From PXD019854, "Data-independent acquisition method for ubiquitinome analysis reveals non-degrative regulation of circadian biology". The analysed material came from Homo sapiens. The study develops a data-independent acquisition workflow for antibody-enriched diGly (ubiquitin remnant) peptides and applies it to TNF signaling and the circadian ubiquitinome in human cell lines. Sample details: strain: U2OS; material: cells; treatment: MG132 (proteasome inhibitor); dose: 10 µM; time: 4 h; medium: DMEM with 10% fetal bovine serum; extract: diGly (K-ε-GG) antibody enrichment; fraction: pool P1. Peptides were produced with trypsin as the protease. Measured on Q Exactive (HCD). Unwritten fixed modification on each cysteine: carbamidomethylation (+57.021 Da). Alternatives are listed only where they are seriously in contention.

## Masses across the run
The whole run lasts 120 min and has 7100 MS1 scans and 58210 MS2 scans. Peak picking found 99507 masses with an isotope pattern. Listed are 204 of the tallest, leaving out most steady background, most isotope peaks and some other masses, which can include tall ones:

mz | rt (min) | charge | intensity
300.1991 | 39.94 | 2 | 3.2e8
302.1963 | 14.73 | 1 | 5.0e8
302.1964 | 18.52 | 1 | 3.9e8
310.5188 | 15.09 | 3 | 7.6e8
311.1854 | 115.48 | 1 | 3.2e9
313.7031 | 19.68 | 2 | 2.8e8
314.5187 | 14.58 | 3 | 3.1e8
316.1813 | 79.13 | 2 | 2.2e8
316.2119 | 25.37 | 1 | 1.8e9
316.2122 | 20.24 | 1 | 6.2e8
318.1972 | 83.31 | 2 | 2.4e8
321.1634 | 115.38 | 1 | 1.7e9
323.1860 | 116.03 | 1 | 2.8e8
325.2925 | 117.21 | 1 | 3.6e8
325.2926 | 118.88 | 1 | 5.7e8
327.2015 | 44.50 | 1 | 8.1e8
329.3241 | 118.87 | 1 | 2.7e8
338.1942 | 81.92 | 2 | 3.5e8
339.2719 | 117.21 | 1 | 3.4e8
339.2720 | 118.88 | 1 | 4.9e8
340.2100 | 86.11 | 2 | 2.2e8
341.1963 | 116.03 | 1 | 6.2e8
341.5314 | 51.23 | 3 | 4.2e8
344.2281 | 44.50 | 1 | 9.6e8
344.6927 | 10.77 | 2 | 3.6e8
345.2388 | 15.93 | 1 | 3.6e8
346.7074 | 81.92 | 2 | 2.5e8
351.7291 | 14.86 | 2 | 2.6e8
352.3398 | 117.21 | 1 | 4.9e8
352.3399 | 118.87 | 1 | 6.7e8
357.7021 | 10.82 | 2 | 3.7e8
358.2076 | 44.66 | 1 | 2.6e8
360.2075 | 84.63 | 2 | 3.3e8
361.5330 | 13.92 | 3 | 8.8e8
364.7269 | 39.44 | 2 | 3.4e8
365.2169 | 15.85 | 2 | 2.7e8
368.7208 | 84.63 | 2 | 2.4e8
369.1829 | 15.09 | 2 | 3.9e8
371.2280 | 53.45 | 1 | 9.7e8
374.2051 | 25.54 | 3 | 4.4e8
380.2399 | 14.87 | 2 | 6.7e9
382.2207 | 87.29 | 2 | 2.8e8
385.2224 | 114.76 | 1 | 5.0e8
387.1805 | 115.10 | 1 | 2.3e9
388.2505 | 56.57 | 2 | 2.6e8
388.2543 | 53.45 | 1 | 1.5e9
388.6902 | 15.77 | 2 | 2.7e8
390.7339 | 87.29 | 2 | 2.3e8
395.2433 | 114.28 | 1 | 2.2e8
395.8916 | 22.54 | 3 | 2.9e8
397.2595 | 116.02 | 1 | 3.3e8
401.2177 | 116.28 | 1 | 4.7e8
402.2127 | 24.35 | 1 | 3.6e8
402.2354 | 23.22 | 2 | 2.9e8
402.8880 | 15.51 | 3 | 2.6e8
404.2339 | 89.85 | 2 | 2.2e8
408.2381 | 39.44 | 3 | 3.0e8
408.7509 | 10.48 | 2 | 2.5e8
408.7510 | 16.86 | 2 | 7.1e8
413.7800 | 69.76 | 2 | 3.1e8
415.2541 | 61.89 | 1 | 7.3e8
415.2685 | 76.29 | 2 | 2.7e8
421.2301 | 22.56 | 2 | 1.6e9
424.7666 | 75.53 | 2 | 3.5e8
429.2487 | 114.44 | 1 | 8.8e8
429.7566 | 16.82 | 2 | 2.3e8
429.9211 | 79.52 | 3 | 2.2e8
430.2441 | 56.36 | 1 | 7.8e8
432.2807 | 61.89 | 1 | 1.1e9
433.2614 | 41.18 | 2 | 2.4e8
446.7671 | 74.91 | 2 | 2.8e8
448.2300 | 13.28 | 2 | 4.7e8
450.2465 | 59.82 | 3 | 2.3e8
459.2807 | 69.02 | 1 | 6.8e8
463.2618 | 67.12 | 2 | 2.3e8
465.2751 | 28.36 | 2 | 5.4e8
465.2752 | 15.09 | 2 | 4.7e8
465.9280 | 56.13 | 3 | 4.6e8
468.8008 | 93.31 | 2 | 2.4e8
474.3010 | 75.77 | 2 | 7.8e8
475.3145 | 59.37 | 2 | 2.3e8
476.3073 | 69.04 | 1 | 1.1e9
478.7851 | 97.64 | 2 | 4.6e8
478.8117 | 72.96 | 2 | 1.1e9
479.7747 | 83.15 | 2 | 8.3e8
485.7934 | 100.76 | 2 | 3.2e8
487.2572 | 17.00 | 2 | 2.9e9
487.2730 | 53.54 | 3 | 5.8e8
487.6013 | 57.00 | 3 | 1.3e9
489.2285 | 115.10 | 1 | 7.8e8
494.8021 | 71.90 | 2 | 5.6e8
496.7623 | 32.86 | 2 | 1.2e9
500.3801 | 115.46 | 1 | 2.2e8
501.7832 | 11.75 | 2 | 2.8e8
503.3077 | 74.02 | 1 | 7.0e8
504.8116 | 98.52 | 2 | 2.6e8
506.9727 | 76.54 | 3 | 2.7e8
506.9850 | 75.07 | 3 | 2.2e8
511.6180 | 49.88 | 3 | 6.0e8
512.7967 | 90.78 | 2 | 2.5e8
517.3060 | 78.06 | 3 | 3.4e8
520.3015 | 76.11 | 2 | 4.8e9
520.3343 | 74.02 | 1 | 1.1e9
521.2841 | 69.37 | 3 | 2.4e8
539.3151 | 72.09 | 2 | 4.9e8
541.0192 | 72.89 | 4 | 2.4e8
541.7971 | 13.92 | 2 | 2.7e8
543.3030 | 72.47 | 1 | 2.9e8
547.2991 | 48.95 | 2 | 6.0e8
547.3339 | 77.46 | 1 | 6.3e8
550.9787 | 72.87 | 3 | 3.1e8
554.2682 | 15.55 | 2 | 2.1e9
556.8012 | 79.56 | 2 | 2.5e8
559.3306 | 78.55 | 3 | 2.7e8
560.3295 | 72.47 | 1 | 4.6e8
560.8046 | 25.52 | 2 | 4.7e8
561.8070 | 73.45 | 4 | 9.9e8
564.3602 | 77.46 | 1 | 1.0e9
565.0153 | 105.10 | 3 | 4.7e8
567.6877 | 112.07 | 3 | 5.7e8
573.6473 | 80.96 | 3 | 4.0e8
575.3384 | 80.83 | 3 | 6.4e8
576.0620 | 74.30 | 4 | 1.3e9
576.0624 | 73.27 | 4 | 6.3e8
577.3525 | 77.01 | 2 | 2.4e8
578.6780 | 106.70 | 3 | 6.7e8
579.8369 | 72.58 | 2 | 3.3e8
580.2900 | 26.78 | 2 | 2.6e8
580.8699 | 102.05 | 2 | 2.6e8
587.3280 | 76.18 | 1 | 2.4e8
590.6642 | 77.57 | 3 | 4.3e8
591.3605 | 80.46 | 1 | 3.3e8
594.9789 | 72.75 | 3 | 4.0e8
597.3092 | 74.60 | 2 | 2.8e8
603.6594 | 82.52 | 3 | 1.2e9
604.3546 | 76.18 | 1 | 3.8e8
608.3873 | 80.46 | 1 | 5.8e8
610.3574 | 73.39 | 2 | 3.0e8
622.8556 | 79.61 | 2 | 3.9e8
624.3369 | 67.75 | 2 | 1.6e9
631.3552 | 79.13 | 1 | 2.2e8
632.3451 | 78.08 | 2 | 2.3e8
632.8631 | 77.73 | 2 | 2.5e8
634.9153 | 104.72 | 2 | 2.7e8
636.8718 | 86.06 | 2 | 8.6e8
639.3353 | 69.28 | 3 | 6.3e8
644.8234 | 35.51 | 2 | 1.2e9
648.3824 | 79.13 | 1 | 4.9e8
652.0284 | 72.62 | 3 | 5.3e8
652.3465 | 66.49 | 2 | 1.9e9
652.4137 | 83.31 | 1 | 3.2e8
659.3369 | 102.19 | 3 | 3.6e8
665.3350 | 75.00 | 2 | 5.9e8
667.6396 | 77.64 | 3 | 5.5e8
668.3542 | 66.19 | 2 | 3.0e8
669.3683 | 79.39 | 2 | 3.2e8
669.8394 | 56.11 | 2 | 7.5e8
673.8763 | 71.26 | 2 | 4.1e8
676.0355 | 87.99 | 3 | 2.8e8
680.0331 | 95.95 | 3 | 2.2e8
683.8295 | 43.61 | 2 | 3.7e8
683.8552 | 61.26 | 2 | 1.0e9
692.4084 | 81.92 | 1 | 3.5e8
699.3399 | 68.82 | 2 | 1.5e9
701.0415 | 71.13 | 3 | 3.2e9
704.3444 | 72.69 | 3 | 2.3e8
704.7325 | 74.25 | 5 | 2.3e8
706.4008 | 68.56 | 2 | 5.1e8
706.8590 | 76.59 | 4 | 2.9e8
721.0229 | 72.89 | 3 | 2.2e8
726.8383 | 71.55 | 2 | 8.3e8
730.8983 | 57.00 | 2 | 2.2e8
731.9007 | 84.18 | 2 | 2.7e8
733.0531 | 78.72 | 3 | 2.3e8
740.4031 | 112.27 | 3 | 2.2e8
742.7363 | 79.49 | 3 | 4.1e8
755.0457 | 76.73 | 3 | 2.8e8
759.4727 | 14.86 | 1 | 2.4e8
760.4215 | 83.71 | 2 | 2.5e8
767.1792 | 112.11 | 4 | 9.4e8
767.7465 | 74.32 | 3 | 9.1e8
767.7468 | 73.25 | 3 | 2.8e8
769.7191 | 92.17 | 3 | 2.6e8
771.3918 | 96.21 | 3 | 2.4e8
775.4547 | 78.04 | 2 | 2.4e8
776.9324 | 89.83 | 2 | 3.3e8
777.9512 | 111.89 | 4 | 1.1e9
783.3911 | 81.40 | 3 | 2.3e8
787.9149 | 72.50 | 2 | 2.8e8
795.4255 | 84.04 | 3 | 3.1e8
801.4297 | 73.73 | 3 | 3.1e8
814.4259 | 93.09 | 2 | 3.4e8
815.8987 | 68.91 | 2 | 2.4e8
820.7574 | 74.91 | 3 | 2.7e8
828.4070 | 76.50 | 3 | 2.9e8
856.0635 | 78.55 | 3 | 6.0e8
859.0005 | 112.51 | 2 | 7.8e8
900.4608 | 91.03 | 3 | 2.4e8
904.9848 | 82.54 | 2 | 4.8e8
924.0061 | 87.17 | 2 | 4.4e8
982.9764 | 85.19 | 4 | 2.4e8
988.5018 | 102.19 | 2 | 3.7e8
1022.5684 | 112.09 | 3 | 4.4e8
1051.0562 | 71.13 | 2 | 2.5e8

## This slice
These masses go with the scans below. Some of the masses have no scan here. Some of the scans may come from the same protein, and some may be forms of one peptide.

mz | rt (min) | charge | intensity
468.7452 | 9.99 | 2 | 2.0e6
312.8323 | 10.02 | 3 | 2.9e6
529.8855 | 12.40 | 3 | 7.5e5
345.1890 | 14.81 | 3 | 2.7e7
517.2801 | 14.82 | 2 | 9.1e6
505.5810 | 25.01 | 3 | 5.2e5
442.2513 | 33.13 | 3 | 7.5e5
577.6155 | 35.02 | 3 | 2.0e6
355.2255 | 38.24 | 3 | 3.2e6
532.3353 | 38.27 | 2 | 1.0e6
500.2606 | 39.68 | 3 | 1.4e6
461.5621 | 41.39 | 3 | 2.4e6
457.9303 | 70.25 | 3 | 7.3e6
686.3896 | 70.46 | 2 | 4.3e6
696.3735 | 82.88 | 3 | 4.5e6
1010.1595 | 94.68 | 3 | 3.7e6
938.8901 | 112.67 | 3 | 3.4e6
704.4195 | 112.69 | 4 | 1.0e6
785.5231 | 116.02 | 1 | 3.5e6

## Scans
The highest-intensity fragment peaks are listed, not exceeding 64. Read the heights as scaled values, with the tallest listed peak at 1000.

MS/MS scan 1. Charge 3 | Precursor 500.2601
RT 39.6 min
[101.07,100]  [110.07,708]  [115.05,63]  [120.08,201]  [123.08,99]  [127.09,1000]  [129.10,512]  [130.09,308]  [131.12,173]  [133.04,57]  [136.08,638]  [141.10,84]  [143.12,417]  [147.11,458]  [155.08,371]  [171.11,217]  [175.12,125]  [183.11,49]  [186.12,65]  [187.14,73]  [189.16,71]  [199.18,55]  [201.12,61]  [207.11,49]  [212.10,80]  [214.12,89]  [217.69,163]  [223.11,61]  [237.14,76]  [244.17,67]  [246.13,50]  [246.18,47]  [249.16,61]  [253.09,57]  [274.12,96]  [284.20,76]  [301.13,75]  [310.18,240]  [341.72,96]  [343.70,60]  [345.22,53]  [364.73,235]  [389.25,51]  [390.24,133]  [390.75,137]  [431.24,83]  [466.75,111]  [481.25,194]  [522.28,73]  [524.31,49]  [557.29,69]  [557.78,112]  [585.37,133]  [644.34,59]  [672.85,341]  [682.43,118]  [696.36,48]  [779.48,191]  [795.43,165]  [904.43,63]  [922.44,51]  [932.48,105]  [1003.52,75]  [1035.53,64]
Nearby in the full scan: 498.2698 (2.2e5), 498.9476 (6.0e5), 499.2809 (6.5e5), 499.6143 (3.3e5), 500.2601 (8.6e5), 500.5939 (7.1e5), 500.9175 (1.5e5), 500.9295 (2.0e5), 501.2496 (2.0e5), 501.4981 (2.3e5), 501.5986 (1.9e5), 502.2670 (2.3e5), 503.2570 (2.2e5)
Peak labels: 101.07 immonium Q, 110.07 immonium H, 115.05 internal GG, 127.09 a2, 129.10 y1-H2O, 130.09 y1-NH3, 136.08 immonium Y, 147.11 y1, 155.08 b2, 183.11 internal VT-H2O, 201.12 internal VT, 212.10 b3, 214.12 internal GGV, 310.18 y2, 466.75 y8++, 481.25 y14+++, 524.31 y4, 557.29 y10-H2O++, 557.78 y10-NH3++, 644.34 y12++, 672.85 y13++, 795.43 y7, 932.48 y8, 1003.52 y9
Call: GPGGVQAHGDVTLYK (near certain, 99%)

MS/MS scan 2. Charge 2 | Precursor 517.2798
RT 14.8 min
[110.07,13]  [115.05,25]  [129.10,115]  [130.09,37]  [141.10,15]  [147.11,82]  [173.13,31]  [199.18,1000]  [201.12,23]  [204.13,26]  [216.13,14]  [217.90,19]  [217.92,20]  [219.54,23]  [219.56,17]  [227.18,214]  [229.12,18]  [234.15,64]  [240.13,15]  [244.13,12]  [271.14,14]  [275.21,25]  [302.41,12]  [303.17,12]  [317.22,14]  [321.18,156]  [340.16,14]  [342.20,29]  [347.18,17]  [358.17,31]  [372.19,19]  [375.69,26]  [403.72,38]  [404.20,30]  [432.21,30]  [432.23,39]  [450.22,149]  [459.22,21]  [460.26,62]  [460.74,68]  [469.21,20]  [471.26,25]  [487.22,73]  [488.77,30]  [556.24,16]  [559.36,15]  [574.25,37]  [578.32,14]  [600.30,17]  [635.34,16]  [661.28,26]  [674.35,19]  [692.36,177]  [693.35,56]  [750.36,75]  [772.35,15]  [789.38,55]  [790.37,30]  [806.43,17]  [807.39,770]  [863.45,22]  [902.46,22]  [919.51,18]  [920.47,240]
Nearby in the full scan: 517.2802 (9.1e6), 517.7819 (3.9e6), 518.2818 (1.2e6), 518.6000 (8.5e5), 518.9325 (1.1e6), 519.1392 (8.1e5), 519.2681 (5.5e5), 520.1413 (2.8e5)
Peak labels: 129.10 y1-H2O, 130.09 y1-NH3, 147.11 y1, 199.18 a2, 201.12 internal LD-CO, 216.13 y2-H2O, 227.18 b2, 229.12 internal LD, 234.15 y2, 303.17 y3-H2O, 321.18 y3, 342.20 b3, 358.17 internal DK(+114.04), 372.19 internal K(+114.04)E, 404.20 y6++, 432.21 y4-H2O, 450.22 y4, 459.22 internal K(+114.04)ES, 460.74 y7++, 469.21 internal DK(+114.04)E-H2O, 471.26 internal LDK(+114.04), 487.22 internal DK(+114.04)E, 574.25 internal DK(+114.04)ES, 600.30 internal LDK(+114.04)E, 674.35 y5-H2O, 692.36 y5, 789.38 y6-H2O, 807.39 y6, 902.46 y7-H2O, 920.47 y7
Call: LLDK(+114.04)ESSK (near certain, 99%)

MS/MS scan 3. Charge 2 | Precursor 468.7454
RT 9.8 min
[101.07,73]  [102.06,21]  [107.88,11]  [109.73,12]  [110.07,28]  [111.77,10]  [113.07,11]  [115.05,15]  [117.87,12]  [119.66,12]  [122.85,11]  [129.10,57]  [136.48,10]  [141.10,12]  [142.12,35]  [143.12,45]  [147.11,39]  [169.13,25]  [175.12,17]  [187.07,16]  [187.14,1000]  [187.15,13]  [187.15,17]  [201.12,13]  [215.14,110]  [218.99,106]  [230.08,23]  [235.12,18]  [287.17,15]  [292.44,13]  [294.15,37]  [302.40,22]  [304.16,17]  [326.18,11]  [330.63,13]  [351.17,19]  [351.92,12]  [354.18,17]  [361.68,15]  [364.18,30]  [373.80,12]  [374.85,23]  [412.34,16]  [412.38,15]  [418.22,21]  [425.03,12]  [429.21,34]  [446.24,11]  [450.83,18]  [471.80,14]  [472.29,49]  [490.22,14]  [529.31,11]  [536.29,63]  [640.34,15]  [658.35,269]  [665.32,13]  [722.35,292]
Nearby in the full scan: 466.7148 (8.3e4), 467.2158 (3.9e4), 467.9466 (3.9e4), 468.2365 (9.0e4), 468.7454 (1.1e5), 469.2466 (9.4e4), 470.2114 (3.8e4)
Peak labels: 102.06 immonium E, 129.10 y1-H2O, 147.11 y1, 187.07 internal GE, 187.14 a2, 215.14 b2, 294.15 y2, 361.68 y5++, 418.22 y6++, 429.21 internal GEK(+114.04), 472.29 y3-CH4SO, 536.29 y3, 658.35 y5-CH4SO, 665.32 y4, 722.35 y5
Call: TIGEK(+114.04)M(+15.99)K (very likely, 85%) or TLGEK(+114.04)M(+15.99)K (long shot, 10%)

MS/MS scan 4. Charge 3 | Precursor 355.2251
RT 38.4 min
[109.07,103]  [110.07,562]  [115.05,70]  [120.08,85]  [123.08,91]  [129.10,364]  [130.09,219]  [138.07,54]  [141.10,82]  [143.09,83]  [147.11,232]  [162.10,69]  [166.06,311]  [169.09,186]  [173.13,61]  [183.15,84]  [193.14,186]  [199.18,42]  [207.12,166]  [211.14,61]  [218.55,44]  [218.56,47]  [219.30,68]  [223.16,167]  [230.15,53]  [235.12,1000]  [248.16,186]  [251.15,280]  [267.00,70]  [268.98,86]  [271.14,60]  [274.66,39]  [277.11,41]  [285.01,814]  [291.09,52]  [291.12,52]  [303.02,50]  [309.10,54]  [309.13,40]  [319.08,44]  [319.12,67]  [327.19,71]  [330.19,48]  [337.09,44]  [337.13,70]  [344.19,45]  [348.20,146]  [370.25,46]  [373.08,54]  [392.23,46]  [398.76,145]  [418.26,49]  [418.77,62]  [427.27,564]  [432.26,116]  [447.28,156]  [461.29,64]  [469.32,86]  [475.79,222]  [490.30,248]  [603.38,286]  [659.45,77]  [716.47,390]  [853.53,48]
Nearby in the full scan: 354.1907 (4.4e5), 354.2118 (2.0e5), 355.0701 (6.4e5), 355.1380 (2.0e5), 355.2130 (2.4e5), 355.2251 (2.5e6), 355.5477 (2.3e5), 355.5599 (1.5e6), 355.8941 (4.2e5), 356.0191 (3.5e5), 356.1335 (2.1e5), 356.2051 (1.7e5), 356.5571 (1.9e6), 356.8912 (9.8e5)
Peak labels: 110.07 immonium H, 129.10 y1-H2O, 130.09 y1-NH3, 147.11 y1, 183.15 a2, 211.14 b2, 230.15 y2-H2O, 248.16 y2, 330.19 b3-H2O, 348.20 b3, 418.26 y6-H2O++, 427.27 y6++, 461.29 b4, 469.32 internal LLK(+114.04), 475.79 y7++, 490.30 y3, 603.38 y4, 716.47 y5, 853.53 y6
Call: LPHLLK(+114.04)TK (near certain, 99%)

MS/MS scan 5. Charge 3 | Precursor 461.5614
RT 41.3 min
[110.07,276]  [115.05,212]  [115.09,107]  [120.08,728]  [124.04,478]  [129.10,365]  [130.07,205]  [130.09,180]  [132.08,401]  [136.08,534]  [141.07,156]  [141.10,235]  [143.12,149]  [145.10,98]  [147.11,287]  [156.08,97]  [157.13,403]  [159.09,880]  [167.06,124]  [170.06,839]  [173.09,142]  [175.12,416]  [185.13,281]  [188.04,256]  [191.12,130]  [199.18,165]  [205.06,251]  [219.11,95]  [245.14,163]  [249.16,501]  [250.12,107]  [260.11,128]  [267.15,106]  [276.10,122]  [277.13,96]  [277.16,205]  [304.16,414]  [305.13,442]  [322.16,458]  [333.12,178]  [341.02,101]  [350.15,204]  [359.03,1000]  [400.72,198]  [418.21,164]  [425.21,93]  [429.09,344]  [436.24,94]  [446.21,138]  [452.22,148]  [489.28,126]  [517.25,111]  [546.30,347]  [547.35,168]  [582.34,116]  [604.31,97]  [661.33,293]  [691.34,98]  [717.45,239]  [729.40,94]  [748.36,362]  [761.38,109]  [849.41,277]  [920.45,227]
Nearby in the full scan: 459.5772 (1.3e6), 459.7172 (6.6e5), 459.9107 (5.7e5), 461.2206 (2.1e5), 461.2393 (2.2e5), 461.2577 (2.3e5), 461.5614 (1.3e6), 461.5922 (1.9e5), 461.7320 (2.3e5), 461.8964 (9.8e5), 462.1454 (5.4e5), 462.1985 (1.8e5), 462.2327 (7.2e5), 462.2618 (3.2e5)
Peak labels: 136.08 immonium Y, 159.09 immonium W, 175.12 y1, 304.16 y2, 322.16 a2, 350.15 b2, 425.21 y6++, 546.30 y3, 661.33 y4, 748.36 y5, 849.41 y6, 920.45 y7
Call: WYLATSDK(+114.04)ER (near certain, 99%)

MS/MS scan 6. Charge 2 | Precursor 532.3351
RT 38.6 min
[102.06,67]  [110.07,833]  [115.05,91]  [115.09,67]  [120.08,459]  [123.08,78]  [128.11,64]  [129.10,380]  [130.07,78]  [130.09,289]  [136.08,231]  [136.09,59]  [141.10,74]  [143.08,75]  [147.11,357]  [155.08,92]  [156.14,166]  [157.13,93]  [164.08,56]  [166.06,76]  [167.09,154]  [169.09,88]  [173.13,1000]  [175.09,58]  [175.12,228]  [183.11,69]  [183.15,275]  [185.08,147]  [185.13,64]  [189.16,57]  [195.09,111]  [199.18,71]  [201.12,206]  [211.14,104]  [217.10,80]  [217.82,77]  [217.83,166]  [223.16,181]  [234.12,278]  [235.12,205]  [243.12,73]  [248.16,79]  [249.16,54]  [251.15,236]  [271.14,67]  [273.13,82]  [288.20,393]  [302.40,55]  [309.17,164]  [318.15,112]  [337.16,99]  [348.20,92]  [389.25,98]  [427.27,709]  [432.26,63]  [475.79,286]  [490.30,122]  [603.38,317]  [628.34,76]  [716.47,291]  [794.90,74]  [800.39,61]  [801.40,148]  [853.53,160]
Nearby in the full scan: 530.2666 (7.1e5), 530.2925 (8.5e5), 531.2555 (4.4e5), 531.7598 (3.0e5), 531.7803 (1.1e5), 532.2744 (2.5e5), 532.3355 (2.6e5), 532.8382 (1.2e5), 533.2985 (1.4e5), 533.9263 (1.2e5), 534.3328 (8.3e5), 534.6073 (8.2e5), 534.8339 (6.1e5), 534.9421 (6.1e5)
The same neutral mass as scan 4, at another charge and at about the same time. Shared peaks include scan 4's y1, y2, y3, y4, y5, y6, y6++ and y7++.
Peak labels: 110.07 immonium H, 129.10 y1-H2O, 130.09 y1-NH3, 147.11 y1, 183.15 a2, 211.14 b2, 248.16 y2, 348.20 b3, 427.27 y6++, 475.79 y7++, 490.30 y3, 603.38 y4, 716.47 y5, 853.53 y6
Call: LPHLLK(+114.04)TK (near certain, 99%)

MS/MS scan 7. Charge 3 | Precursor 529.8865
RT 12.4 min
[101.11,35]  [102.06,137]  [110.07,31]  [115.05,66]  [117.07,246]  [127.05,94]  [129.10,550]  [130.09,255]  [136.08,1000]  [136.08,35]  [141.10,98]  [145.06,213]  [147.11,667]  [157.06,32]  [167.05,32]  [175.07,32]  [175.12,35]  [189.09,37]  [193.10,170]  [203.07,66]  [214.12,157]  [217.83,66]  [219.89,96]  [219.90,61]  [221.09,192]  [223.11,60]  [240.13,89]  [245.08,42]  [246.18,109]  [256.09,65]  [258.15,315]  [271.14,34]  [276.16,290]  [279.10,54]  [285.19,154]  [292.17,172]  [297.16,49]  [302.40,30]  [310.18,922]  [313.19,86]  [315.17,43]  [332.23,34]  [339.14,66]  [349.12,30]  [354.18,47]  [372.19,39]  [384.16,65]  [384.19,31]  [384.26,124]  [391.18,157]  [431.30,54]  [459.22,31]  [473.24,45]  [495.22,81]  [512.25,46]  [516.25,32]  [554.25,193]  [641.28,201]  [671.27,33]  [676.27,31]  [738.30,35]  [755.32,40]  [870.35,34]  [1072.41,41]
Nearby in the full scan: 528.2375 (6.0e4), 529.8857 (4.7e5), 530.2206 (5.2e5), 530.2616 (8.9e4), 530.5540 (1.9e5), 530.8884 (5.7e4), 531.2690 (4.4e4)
Peak labels: 101.11 immonium K, 102.06 immonium E, 117.07 a2, 127.05 b2-H2O, 129.10 y1-H2O, 130.09 y1-NH3, 136.08 immonium Y, 145.06 b2, 147.11 y1, 175.07 internal SD-CO, 203.07 internal SD, 245.08 internal DE, 256.09 b3-H2O, 258.15 y2-H2O, 276.16 y2, 279.10 internal YD, 354.18 internal EK(+114.04)-H2O, 372.19 internal EK(+114.04), 391.18 y3, 459.22 internal SEK(+114.04), 516.25 b4, 554.25 y4, 641.28 y5, 738.30 y6-NH3, 755.32 y6, 870.35 y7, 1072.41 y9
Call: GSEK(+114.04)SDDNSYDEK (near certain, 99%)

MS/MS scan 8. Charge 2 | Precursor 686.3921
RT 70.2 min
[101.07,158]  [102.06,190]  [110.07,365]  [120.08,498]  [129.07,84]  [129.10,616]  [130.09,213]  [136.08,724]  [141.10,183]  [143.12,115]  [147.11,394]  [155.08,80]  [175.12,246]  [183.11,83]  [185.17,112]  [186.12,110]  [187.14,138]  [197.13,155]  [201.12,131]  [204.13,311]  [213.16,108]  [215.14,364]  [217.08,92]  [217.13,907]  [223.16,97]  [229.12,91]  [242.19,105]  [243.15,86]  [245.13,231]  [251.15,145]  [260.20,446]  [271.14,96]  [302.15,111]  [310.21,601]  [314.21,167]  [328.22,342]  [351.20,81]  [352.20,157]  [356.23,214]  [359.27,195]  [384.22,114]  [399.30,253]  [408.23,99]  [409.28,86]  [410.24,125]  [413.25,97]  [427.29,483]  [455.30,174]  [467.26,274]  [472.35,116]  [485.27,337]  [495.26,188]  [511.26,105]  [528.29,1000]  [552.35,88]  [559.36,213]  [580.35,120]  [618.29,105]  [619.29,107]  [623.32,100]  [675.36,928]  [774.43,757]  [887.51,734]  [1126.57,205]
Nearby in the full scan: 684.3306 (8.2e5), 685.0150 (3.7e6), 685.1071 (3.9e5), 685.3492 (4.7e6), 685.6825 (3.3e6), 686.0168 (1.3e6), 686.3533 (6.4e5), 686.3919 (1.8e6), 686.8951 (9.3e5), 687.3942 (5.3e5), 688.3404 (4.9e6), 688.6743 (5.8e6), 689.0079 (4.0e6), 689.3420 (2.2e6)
Peak labels: 101.07 immonium Q, 102.06 a1, 120.08 immonium F, 175.12 y1, 215.14 a2, 302.15 internal FPG, 455.30 internal K(+114.04)LV, 467.26 b3-H2O, 485.27 b3, 511.26 y5-NH3, 528.29 y5, 580.35 b4-H2O, 675.36 y6, 774.43 y7, 887.51 y8
Call: ELK(+114.04)LVFPGAQR (near certain, 99%)

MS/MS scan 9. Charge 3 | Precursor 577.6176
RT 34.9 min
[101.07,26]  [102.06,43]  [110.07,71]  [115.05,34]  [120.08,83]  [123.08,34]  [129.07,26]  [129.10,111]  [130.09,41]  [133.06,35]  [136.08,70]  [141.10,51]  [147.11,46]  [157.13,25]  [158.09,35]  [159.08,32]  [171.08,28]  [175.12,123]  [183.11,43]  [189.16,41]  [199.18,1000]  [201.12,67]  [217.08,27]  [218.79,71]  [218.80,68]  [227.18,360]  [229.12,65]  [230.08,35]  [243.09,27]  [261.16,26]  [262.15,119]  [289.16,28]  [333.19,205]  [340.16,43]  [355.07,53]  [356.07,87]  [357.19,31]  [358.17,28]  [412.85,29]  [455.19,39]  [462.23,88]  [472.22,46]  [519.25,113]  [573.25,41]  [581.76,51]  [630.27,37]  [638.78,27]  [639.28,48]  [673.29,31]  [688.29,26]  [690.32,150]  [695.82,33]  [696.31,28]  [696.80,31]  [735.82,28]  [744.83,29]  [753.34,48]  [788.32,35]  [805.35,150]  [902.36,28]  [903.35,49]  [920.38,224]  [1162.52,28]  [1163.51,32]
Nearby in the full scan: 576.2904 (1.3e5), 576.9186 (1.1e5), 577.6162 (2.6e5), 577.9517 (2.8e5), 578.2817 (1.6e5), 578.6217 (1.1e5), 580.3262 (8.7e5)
Peak labels: 102.06 immonium E, 115.05 internal GG, 158.09 y1-NH3, 159.08 internal AS, 175.12 y1, 199.18 a2, 201.12 internal LD-CO, 227.18 b2, 229.12 internal LD, 230.08 internal DN, 262.15 y2, 333.19 y3, 357.19 internal NK(+114.04), 358.17 internal K(+114.04)D, 462.23 y4, 472.22 internal DNK(+114.04), 519.25 y5, 573.25 y10-NH3++, 581.76 y10++, 630.27 y11-NH3++, 638.78 y11++, 673.29 y7-NH3, 690.32 y7, 788.32 y8-NH3, 805.35 y8, 902.36 y9-H2O, 903.35 y9-NH3, 920.38 y9, 1162.52 y10, 1163.51 y10 isotope
Call: LLLDNK(+114.04)DDNGGEASR (near certain, 99%)

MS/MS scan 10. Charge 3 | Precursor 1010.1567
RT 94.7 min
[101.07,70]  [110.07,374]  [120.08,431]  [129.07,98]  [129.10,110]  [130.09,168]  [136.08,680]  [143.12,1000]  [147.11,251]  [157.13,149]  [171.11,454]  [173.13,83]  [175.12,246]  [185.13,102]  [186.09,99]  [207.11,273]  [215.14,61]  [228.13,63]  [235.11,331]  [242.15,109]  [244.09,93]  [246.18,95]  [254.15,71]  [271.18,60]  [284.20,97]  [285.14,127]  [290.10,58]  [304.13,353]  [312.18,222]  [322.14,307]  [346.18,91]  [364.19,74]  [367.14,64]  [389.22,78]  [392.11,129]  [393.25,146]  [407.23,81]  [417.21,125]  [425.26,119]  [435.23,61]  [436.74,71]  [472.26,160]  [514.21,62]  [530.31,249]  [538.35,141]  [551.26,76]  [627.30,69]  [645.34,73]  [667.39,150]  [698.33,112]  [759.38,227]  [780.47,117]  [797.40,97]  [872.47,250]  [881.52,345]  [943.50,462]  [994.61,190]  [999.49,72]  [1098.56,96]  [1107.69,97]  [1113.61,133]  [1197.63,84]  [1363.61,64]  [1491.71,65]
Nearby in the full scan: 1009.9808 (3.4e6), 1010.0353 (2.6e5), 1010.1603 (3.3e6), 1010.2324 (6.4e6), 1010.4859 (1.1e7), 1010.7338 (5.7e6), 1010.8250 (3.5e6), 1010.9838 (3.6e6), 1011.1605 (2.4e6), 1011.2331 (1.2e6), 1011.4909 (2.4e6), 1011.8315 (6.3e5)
Peak labels: 101.07 immonium Q, 110.07 immonium H, 120.08 immonium F, 136.08 immonium Y, 157.13 internal AI-CO, 175.12 y1, 185.13 internal AI, 186.09 internal GQ, 207.11 a2, 215.14 internal IT, 235.11 b2, 244.09 internal QD, 304.13 b3-H2O, 312.18 y2, 322.14 b3, 346.18 internal SLY-H2O, 364.19 internal SLY, 392.11 internal CCA, 407.23 a4, 417.21 b4-H2O, 425.26 y3, 435.23 b4, 538.35 y4, 667.39 y5, 780.47 y6, 881.52 y7, 994.61 y8, 1107.69 y9
Call: YASLYFCCAIEGQDNELITLELIHR (near certain, 99%)

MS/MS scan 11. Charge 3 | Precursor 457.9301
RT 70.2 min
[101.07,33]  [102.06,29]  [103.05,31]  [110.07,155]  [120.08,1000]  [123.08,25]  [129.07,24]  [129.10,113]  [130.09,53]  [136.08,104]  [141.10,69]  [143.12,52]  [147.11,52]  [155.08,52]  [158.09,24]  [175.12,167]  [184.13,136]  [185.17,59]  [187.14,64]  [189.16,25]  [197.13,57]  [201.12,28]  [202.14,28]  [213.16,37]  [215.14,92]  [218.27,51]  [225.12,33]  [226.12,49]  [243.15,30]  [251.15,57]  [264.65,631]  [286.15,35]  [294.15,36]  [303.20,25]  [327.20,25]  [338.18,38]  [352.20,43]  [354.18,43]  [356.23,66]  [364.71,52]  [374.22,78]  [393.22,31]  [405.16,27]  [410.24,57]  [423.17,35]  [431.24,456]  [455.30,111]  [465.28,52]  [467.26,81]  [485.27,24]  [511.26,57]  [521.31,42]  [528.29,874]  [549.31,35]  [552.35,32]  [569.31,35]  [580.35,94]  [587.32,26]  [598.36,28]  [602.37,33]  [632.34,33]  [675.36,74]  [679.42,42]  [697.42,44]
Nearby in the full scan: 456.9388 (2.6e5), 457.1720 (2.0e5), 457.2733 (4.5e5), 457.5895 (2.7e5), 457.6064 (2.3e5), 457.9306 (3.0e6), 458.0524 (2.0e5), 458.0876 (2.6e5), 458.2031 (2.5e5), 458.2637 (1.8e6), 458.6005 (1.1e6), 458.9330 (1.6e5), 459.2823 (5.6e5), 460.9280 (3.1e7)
The same neutral mass as scan 8, in a different charge state and at about the same time. Shared peaks include that scan's b3, y1, y5 and y6.
Peak labels: 101.07 immonium Q, 102.06 a1, 120.08 immonium F, 129.07 internal GA, 155.08 internal PG, 158.09 y1-NH3, 175.12 y1, 185.17 internal LV-CO, 213.16 internal LV, 215.14 a2, 225.12 b2-H2O, 226.12 internal PGA, 264.65 y5++, 286.15 y2-NH3, 338.18 y6++, 354.18 internal PGAQ, 356.23 internal LK(+114.04), 374.22 y3, 431.24 y4, 455.30 internal K(+114.04)LV, 467.26 b3-H2O, 485.27 b3, 511.26 y5-NH3, 528.29 y5, 580.35 b4-H2O, 598.36 b4, 602.37 internal K(+114.04)LVF, 675.36 y6, 679.42 b5-H2O, 697.42 b5
Call: ELK(+114.04)LVFPGAQR (near certain, 99%)

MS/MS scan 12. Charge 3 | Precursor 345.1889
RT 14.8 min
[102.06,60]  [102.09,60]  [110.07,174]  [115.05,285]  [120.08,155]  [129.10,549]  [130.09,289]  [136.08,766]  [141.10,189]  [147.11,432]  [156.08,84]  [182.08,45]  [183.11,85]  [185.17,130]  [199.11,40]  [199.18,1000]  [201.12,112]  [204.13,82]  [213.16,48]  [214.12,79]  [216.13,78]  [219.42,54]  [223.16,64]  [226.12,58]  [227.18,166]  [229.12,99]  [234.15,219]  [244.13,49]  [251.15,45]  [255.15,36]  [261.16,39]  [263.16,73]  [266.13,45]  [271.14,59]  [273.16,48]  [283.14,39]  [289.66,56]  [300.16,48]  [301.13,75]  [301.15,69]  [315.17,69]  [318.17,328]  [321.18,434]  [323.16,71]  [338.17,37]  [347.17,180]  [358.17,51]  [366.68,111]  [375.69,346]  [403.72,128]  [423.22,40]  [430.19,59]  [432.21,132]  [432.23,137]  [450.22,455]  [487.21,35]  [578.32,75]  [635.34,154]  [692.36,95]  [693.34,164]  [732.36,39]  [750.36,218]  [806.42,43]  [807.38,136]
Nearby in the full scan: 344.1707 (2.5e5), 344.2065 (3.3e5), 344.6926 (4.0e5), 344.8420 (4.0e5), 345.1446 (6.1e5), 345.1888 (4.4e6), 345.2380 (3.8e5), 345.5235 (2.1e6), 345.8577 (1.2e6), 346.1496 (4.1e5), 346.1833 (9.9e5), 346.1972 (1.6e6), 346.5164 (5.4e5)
Same neutral mass as scan 2, at another charge and at about the same time. Shared peaks include scan 2's b2, y1, y2, y3, y4, y5 and y6.
Peak labels: 102.06 immonium E, 129.10 y1-H2O, 130.09 y1-NH3, 147.11 y1, 199.18 a2, 216.13 y2-H2O, 227.18 b2, 234.15 y2, 321.18 y3, 338.17 y5-NH3++, 432.21 y4-H2O, 450.22 y4, 487.21 internal DK(+114.04)E, 692.36 y5, 807.38 y6
Call: LLDK(+114.04)ESSK (near certain, 99%)

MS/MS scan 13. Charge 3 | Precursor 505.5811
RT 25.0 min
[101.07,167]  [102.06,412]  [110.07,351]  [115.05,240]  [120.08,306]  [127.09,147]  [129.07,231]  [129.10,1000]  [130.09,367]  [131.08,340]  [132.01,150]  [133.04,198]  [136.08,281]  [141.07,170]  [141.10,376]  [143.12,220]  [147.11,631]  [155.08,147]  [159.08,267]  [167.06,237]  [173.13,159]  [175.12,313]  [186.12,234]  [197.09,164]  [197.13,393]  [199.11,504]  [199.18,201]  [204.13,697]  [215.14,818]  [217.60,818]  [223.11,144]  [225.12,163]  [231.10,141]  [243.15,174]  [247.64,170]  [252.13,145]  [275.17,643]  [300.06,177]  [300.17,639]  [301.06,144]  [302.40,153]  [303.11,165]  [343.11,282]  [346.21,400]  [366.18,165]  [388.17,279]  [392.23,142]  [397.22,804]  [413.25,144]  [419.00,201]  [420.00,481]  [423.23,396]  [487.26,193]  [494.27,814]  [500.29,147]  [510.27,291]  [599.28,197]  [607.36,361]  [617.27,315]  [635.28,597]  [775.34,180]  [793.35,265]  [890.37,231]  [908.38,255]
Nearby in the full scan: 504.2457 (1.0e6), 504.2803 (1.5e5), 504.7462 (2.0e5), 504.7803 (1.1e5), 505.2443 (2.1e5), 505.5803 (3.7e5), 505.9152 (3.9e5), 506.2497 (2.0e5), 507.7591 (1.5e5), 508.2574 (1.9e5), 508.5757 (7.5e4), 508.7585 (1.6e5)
Peak labels: 101.07 internal AG-CO, 102.06 immonium E, 127.09 internal GP-CO, 129.07 internal AG, 129.10 y1-H2O, 130.09 y1-NH3, 131.08 internal GT-CO, 133.04 immonium C(cam), 141.07 internal GT-H2O, 147.11 y1, 155.08 internal GP, 159.08 internal GT, 186.12 y2-H2O, 199.11 b3++, 204.13 y2, 231.10 internal TE, 247.64 b4++, 252.13 internal GPP, 275.17 y3, 300.17 b2, 303.11 internal CAA, 346.21 y4, 388.17 y8-H2O++, 397.22 b3, 423.23 internal PPLD, 494.27 b4, 599.28 y12-H2O++, 607.36 b5, 617.27 y6-H2O, 635.28 y6, 775.34 y8-H2O, 793.35 y8, 890.37 y9-H2O, 908.38 y9
Call: K(+114.04)GPPLDGTECAAGK (near certain, 99%)

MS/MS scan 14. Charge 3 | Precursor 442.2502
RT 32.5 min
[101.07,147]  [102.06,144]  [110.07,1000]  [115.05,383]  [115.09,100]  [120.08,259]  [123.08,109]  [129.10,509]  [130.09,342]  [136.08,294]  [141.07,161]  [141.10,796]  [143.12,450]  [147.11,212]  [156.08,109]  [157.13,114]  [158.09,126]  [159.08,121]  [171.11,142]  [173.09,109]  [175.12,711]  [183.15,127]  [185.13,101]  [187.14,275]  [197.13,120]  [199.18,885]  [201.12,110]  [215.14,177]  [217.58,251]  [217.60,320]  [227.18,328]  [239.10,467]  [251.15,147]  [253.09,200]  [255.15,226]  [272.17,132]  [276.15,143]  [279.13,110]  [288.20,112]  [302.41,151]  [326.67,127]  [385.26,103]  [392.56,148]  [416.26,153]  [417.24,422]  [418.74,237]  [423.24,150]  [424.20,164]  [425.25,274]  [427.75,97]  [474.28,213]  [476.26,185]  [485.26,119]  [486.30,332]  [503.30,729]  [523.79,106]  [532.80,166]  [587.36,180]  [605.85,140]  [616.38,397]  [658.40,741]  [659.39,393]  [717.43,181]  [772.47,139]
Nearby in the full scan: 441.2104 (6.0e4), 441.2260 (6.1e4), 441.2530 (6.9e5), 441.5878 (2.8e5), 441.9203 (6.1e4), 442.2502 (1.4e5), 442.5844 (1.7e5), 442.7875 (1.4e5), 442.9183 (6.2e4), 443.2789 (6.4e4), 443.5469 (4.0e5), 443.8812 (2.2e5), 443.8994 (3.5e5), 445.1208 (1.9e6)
Peak labels: 101.07 immonium Q, 110.07 immonium H, 158.09 y1-NH3, 175.12 y1, 288.20 y2, 416.26 y3, 418.74 y7-H2O++, 427.75 y7++, 476.26 y8-H2O++, 485.26 y8++, 503.30 y4, 532.80 y9-H2O++, 616.38 y5, 717.43 y6
Call: K(+114.04)LDHTLSQIR (near certain, 99%)

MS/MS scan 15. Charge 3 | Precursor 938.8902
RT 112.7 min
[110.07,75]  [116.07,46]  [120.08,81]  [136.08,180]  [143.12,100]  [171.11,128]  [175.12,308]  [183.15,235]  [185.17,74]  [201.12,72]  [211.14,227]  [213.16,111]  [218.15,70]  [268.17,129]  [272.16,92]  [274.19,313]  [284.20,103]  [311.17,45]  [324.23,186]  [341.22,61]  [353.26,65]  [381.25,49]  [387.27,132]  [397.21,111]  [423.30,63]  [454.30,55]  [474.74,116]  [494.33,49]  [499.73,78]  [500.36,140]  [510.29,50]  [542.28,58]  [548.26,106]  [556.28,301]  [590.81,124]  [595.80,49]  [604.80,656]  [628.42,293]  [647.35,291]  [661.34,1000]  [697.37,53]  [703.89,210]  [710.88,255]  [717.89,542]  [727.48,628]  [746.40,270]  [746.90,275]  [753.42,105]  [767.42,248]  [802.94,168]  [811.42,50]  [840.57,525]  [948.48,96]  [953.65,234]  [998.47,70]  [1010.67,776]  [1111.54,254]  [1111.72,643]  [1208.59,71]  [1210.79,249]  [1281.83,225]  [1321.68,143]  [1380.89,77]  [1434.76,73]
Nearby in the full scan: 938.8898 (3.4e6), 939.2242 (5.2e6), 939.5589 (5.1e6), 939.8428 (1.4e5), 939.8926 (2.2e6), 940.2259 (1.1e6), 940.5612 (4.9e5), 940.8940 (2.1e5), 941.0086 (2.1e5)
Peak labels: 110.07 immonium H, 136.08 immonium Y, 143.12 internal GL-CO, 171.11 internal GL, 175.12 y1, 183.15 a2, 185.17 internal LV-CO, 201.12 internal VT, 211.14 b2, 213.16 internal LV, 268.17 b3, 272.16 internal AVT, 274.19 y2, 284.20 internal LVA, 324.23 internal PIL, 341.22 internal LVQ, 353.26 a4, 381.25 b4, 387.27 y3, 397.21 internal PGLE, 423.30 internal PILV, 454.30 internal ILVQ, 474.74 b9++, 494.33 internal PILVA, 500.36 y4, 510.29 b5, 556.28 b10++, 595.80 b11-H2O++, 604.80 b11++, 628.42 y5, 661.34 b12++, 717.89 b13++, 727.48 y6, 767.42 b14++, 802.94 b15++, 811.42 b8, 840.57 y7, 948.48 b9, 953.65 y8, 1010.67 y9, 1111.54 b10, 1111.72 y10, 1208.59 b11, 1210.79 y11, 1281.83 y12, 1321.68 b12, 1380.89 y13, 1434.76 b13
Call: LPGLESVDHYPILVAVTGILVQLLVR (near certain, 99%)

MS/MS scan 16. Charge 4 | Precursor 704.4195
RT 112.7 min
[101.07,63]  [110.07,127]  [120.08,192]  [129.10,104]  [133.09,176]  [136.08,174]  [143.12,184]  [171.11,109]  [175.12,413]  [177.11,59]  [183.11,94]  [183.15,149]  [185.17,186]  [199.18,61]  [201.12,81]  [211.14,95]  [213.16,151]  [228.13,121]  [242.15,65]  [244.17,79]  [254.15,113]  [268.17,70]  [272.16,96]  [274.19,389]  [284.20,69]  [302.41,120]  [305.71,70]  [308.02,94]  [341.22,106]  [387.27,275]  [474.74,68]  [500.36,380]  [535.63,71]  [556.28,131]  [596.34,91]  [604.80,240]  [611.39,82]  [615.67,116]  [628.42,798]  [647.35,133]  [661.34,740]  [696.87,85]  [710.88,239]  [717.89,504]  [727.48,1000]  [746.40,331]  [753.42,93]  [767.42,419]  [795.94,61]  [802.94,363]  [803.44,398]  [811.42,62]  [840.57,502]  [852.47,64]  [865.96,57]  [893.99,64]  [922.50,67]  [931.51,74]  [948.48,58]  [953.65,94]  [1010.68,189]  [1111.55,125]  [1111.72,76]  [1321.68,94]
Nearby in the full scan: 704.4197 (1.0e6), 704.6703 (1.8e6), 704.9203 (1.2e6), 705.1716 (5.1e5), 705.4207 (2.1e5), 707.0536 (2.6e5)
Same neutral mass as scan 15, in a different charge state and at about the same time. The peaks in common include scan 15's y3, y4, y5, y6, y7, y8, y9 and y10.
Peak labels: 101.07 immonium Q, 110.07 immonium H, 136.08 immonium Y, 143.12 internal GL-CO, 171.11 internal GL, 175.12 y1, 183.11 internal VT-H2O, 183.15 a2, 185.17 internal LV-CO, 201.12 internal VT, 211.14 b2, 213.16 internal LV, 228.13 internal VQ, 242.15 internal QL, 254.15 internal AVT-H2O, 268.17 b3, 272.16 internal AVT, 274.19 y2, 284.20 internal LVA, 341.22 internal LVQ, 387.27 y3, 474.74 b9++, 500.36 y4, 556.28 b10++, 604.80 b11++, 611.39 y5-NH3, 628.42 y5, 661.34 b12++, 717.89 b13++, 727.48 y6, 767.42 b14++, 802.94 b15++, 803.44 b15++ isotope, 811.42 b8, 840.57 y7, 852.47 b16++, 893.99 b17-H2O++, 922.50 b18-H2O++, 931.51 b18++, 948.48 b9, 953.65 y8, 1010.68 y9, 1111.55 b10, 1111.72 y10, 1321.68 b12
Call: LPGLESVDHYPILVAVTGILVQLLVR (near certain, 98%)

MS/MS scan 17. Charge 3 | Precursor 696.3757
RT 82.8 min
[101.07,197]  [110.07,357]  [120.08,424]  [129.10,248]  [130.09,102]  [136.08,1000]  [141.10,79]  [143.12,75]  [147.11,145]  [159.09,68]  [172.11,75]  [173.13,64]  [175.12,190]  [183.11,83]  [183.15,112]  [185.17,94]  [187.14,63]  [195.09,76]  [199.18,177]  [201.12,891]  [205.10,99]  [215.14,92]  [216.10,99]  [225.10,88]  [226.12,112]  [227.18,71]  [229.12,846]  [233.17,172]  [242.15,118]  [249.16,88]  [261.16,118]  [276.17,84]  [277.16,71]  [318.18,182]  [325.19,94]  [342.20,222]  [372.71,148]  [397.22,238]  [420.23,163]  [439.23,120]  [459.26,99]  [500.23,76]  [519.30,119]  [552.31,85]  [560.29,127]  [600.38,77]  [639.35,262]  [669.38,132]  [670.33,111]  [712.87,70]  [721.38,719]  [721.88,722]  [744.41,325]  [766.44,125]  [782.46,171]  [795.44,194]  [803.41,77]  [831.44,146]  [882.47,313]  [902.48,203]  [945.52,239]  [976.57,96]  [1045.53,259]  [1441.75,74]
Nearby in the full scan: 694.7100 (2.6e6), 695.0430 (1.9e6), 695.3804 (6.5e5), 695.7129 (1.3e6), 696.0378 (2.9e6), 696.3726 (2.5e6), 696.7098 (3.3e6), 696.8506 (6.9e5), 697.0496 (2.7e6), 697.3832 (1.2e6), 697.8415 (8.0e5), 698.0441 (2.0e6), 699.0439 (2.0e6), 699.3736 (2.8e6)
Peak labels: 120.08 immonium F, 136.08 immonium Y, 175.12 y1, 199.18 internal LL-CO, 201.12 a2, 205.10 internal FG, 227.18 internal LL, 229.12 b2, 233.17 internal LF-CO, 249.16 internal LY-CO, 261.16 internal LF, 276.17 y2, 277.16 internal LY, 318.18 internal LFG, 342.20 b3, 397.22 internal PGK(+114.04), 439.23 y3, 552.31 y4, 560.29 internal PGK(+114.04)Y, 639.35 y5, 721.38 y12++, 721.88 y12++ isotope, 795.44 y7, 882.47 y8, 1045.53 y9, 1441.75 y12
Call: DLLFGVPGK(+114.04)YSGVSLYTR selected as M+1 (near certain, 99%)

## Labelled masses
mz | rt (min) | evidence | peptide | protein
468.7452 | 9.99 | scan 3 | TIGEK(+114.04)M(+15.99)K | SARS1 (or a close relative)
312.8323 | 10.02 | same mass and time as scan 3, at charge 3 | TIGEK(+114.04)M(+15.99)K | SARS1 (or a close relative)
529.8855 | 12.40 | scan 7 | GSEK(+114.04)SDDNSYDEK | SARS1
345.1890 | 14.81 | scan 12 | LLDK(+114.04)ESSK | RNF123
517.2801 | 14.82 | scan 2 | LLDK(+114.04)ESSK | RNF123
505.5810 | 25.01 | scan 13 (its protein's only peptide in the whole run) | K(+114.04)GPPLDGTECAAGK | ADAMTS3 (rests on one peptide)
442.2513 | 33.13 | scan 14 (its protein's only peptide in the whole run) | K(+114.04)LDHTLSQIR | NPAT (rests on one peptide)
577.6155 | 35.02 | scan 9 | LLLDNK(+114.04)DDNGGEASR | RNF123
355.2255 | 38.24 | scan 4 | LPHLLK(+114.04)TK | RNF123
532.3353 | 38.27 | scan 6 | LPHLLK(+114.04)TK | RNF123
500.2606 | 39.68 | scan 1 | GPGGVQAHGDVTLYK | SCAP
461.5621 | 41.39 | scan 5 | WYLATSDK(+114.04)ER | AP1S1
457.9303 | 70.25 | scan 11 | ELK(+114.04)LVFPGAQR | IMP4
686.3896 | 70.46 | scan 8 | ELK(+114.04)LVFPGAQR | IMP4
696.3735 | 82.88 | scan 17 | DLLFGVPGK(+114.04)YSGVSLYTR selected as M+1 | SCAP
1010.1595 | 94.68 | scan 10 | YASLYFCCAIEGQDNELITLELIHR | AP1S1
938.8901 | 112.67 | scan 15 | LPGLESVDHYPILVAVTGILVQLLVR | RNF123
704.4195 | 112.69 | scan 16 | LPGLESVDHYPILVAVTGILVQLLVR | RNF123
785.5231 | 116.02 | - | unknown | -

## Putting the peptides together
- Scans 1 and 17: 2 peptides of Sterol regulatory element-binding protein cleavage-activating protein (SCAP, Q12770). These scans cover residues 211-228 and 696-710 of its 1279 residues.
- Scans 2, 4, 6, 9, 12, 15 and 16: 4 peptides of E3 ubiquitin-protein ligase RNF123 (RNF123, Q5XPI4). These scans cover residues 297-304, 510-524, 986-993 and 1137-1162 of its 1314 residues.
- Scans 3 and 7: 2 peptides of Serine--tRNA ligase, cytoplasmic (SARS1, P49591). These scans cover residues 63-69 and 254-266 of its 514 residues. 1 of the peptides could also come from a close relative.
- Scans 5 and 10: 2 peptides of AP-1 complex subunit sigma-1A (AP1S1, P61966). These scans cover residues 19-28 and 62-86 of its 158 residues.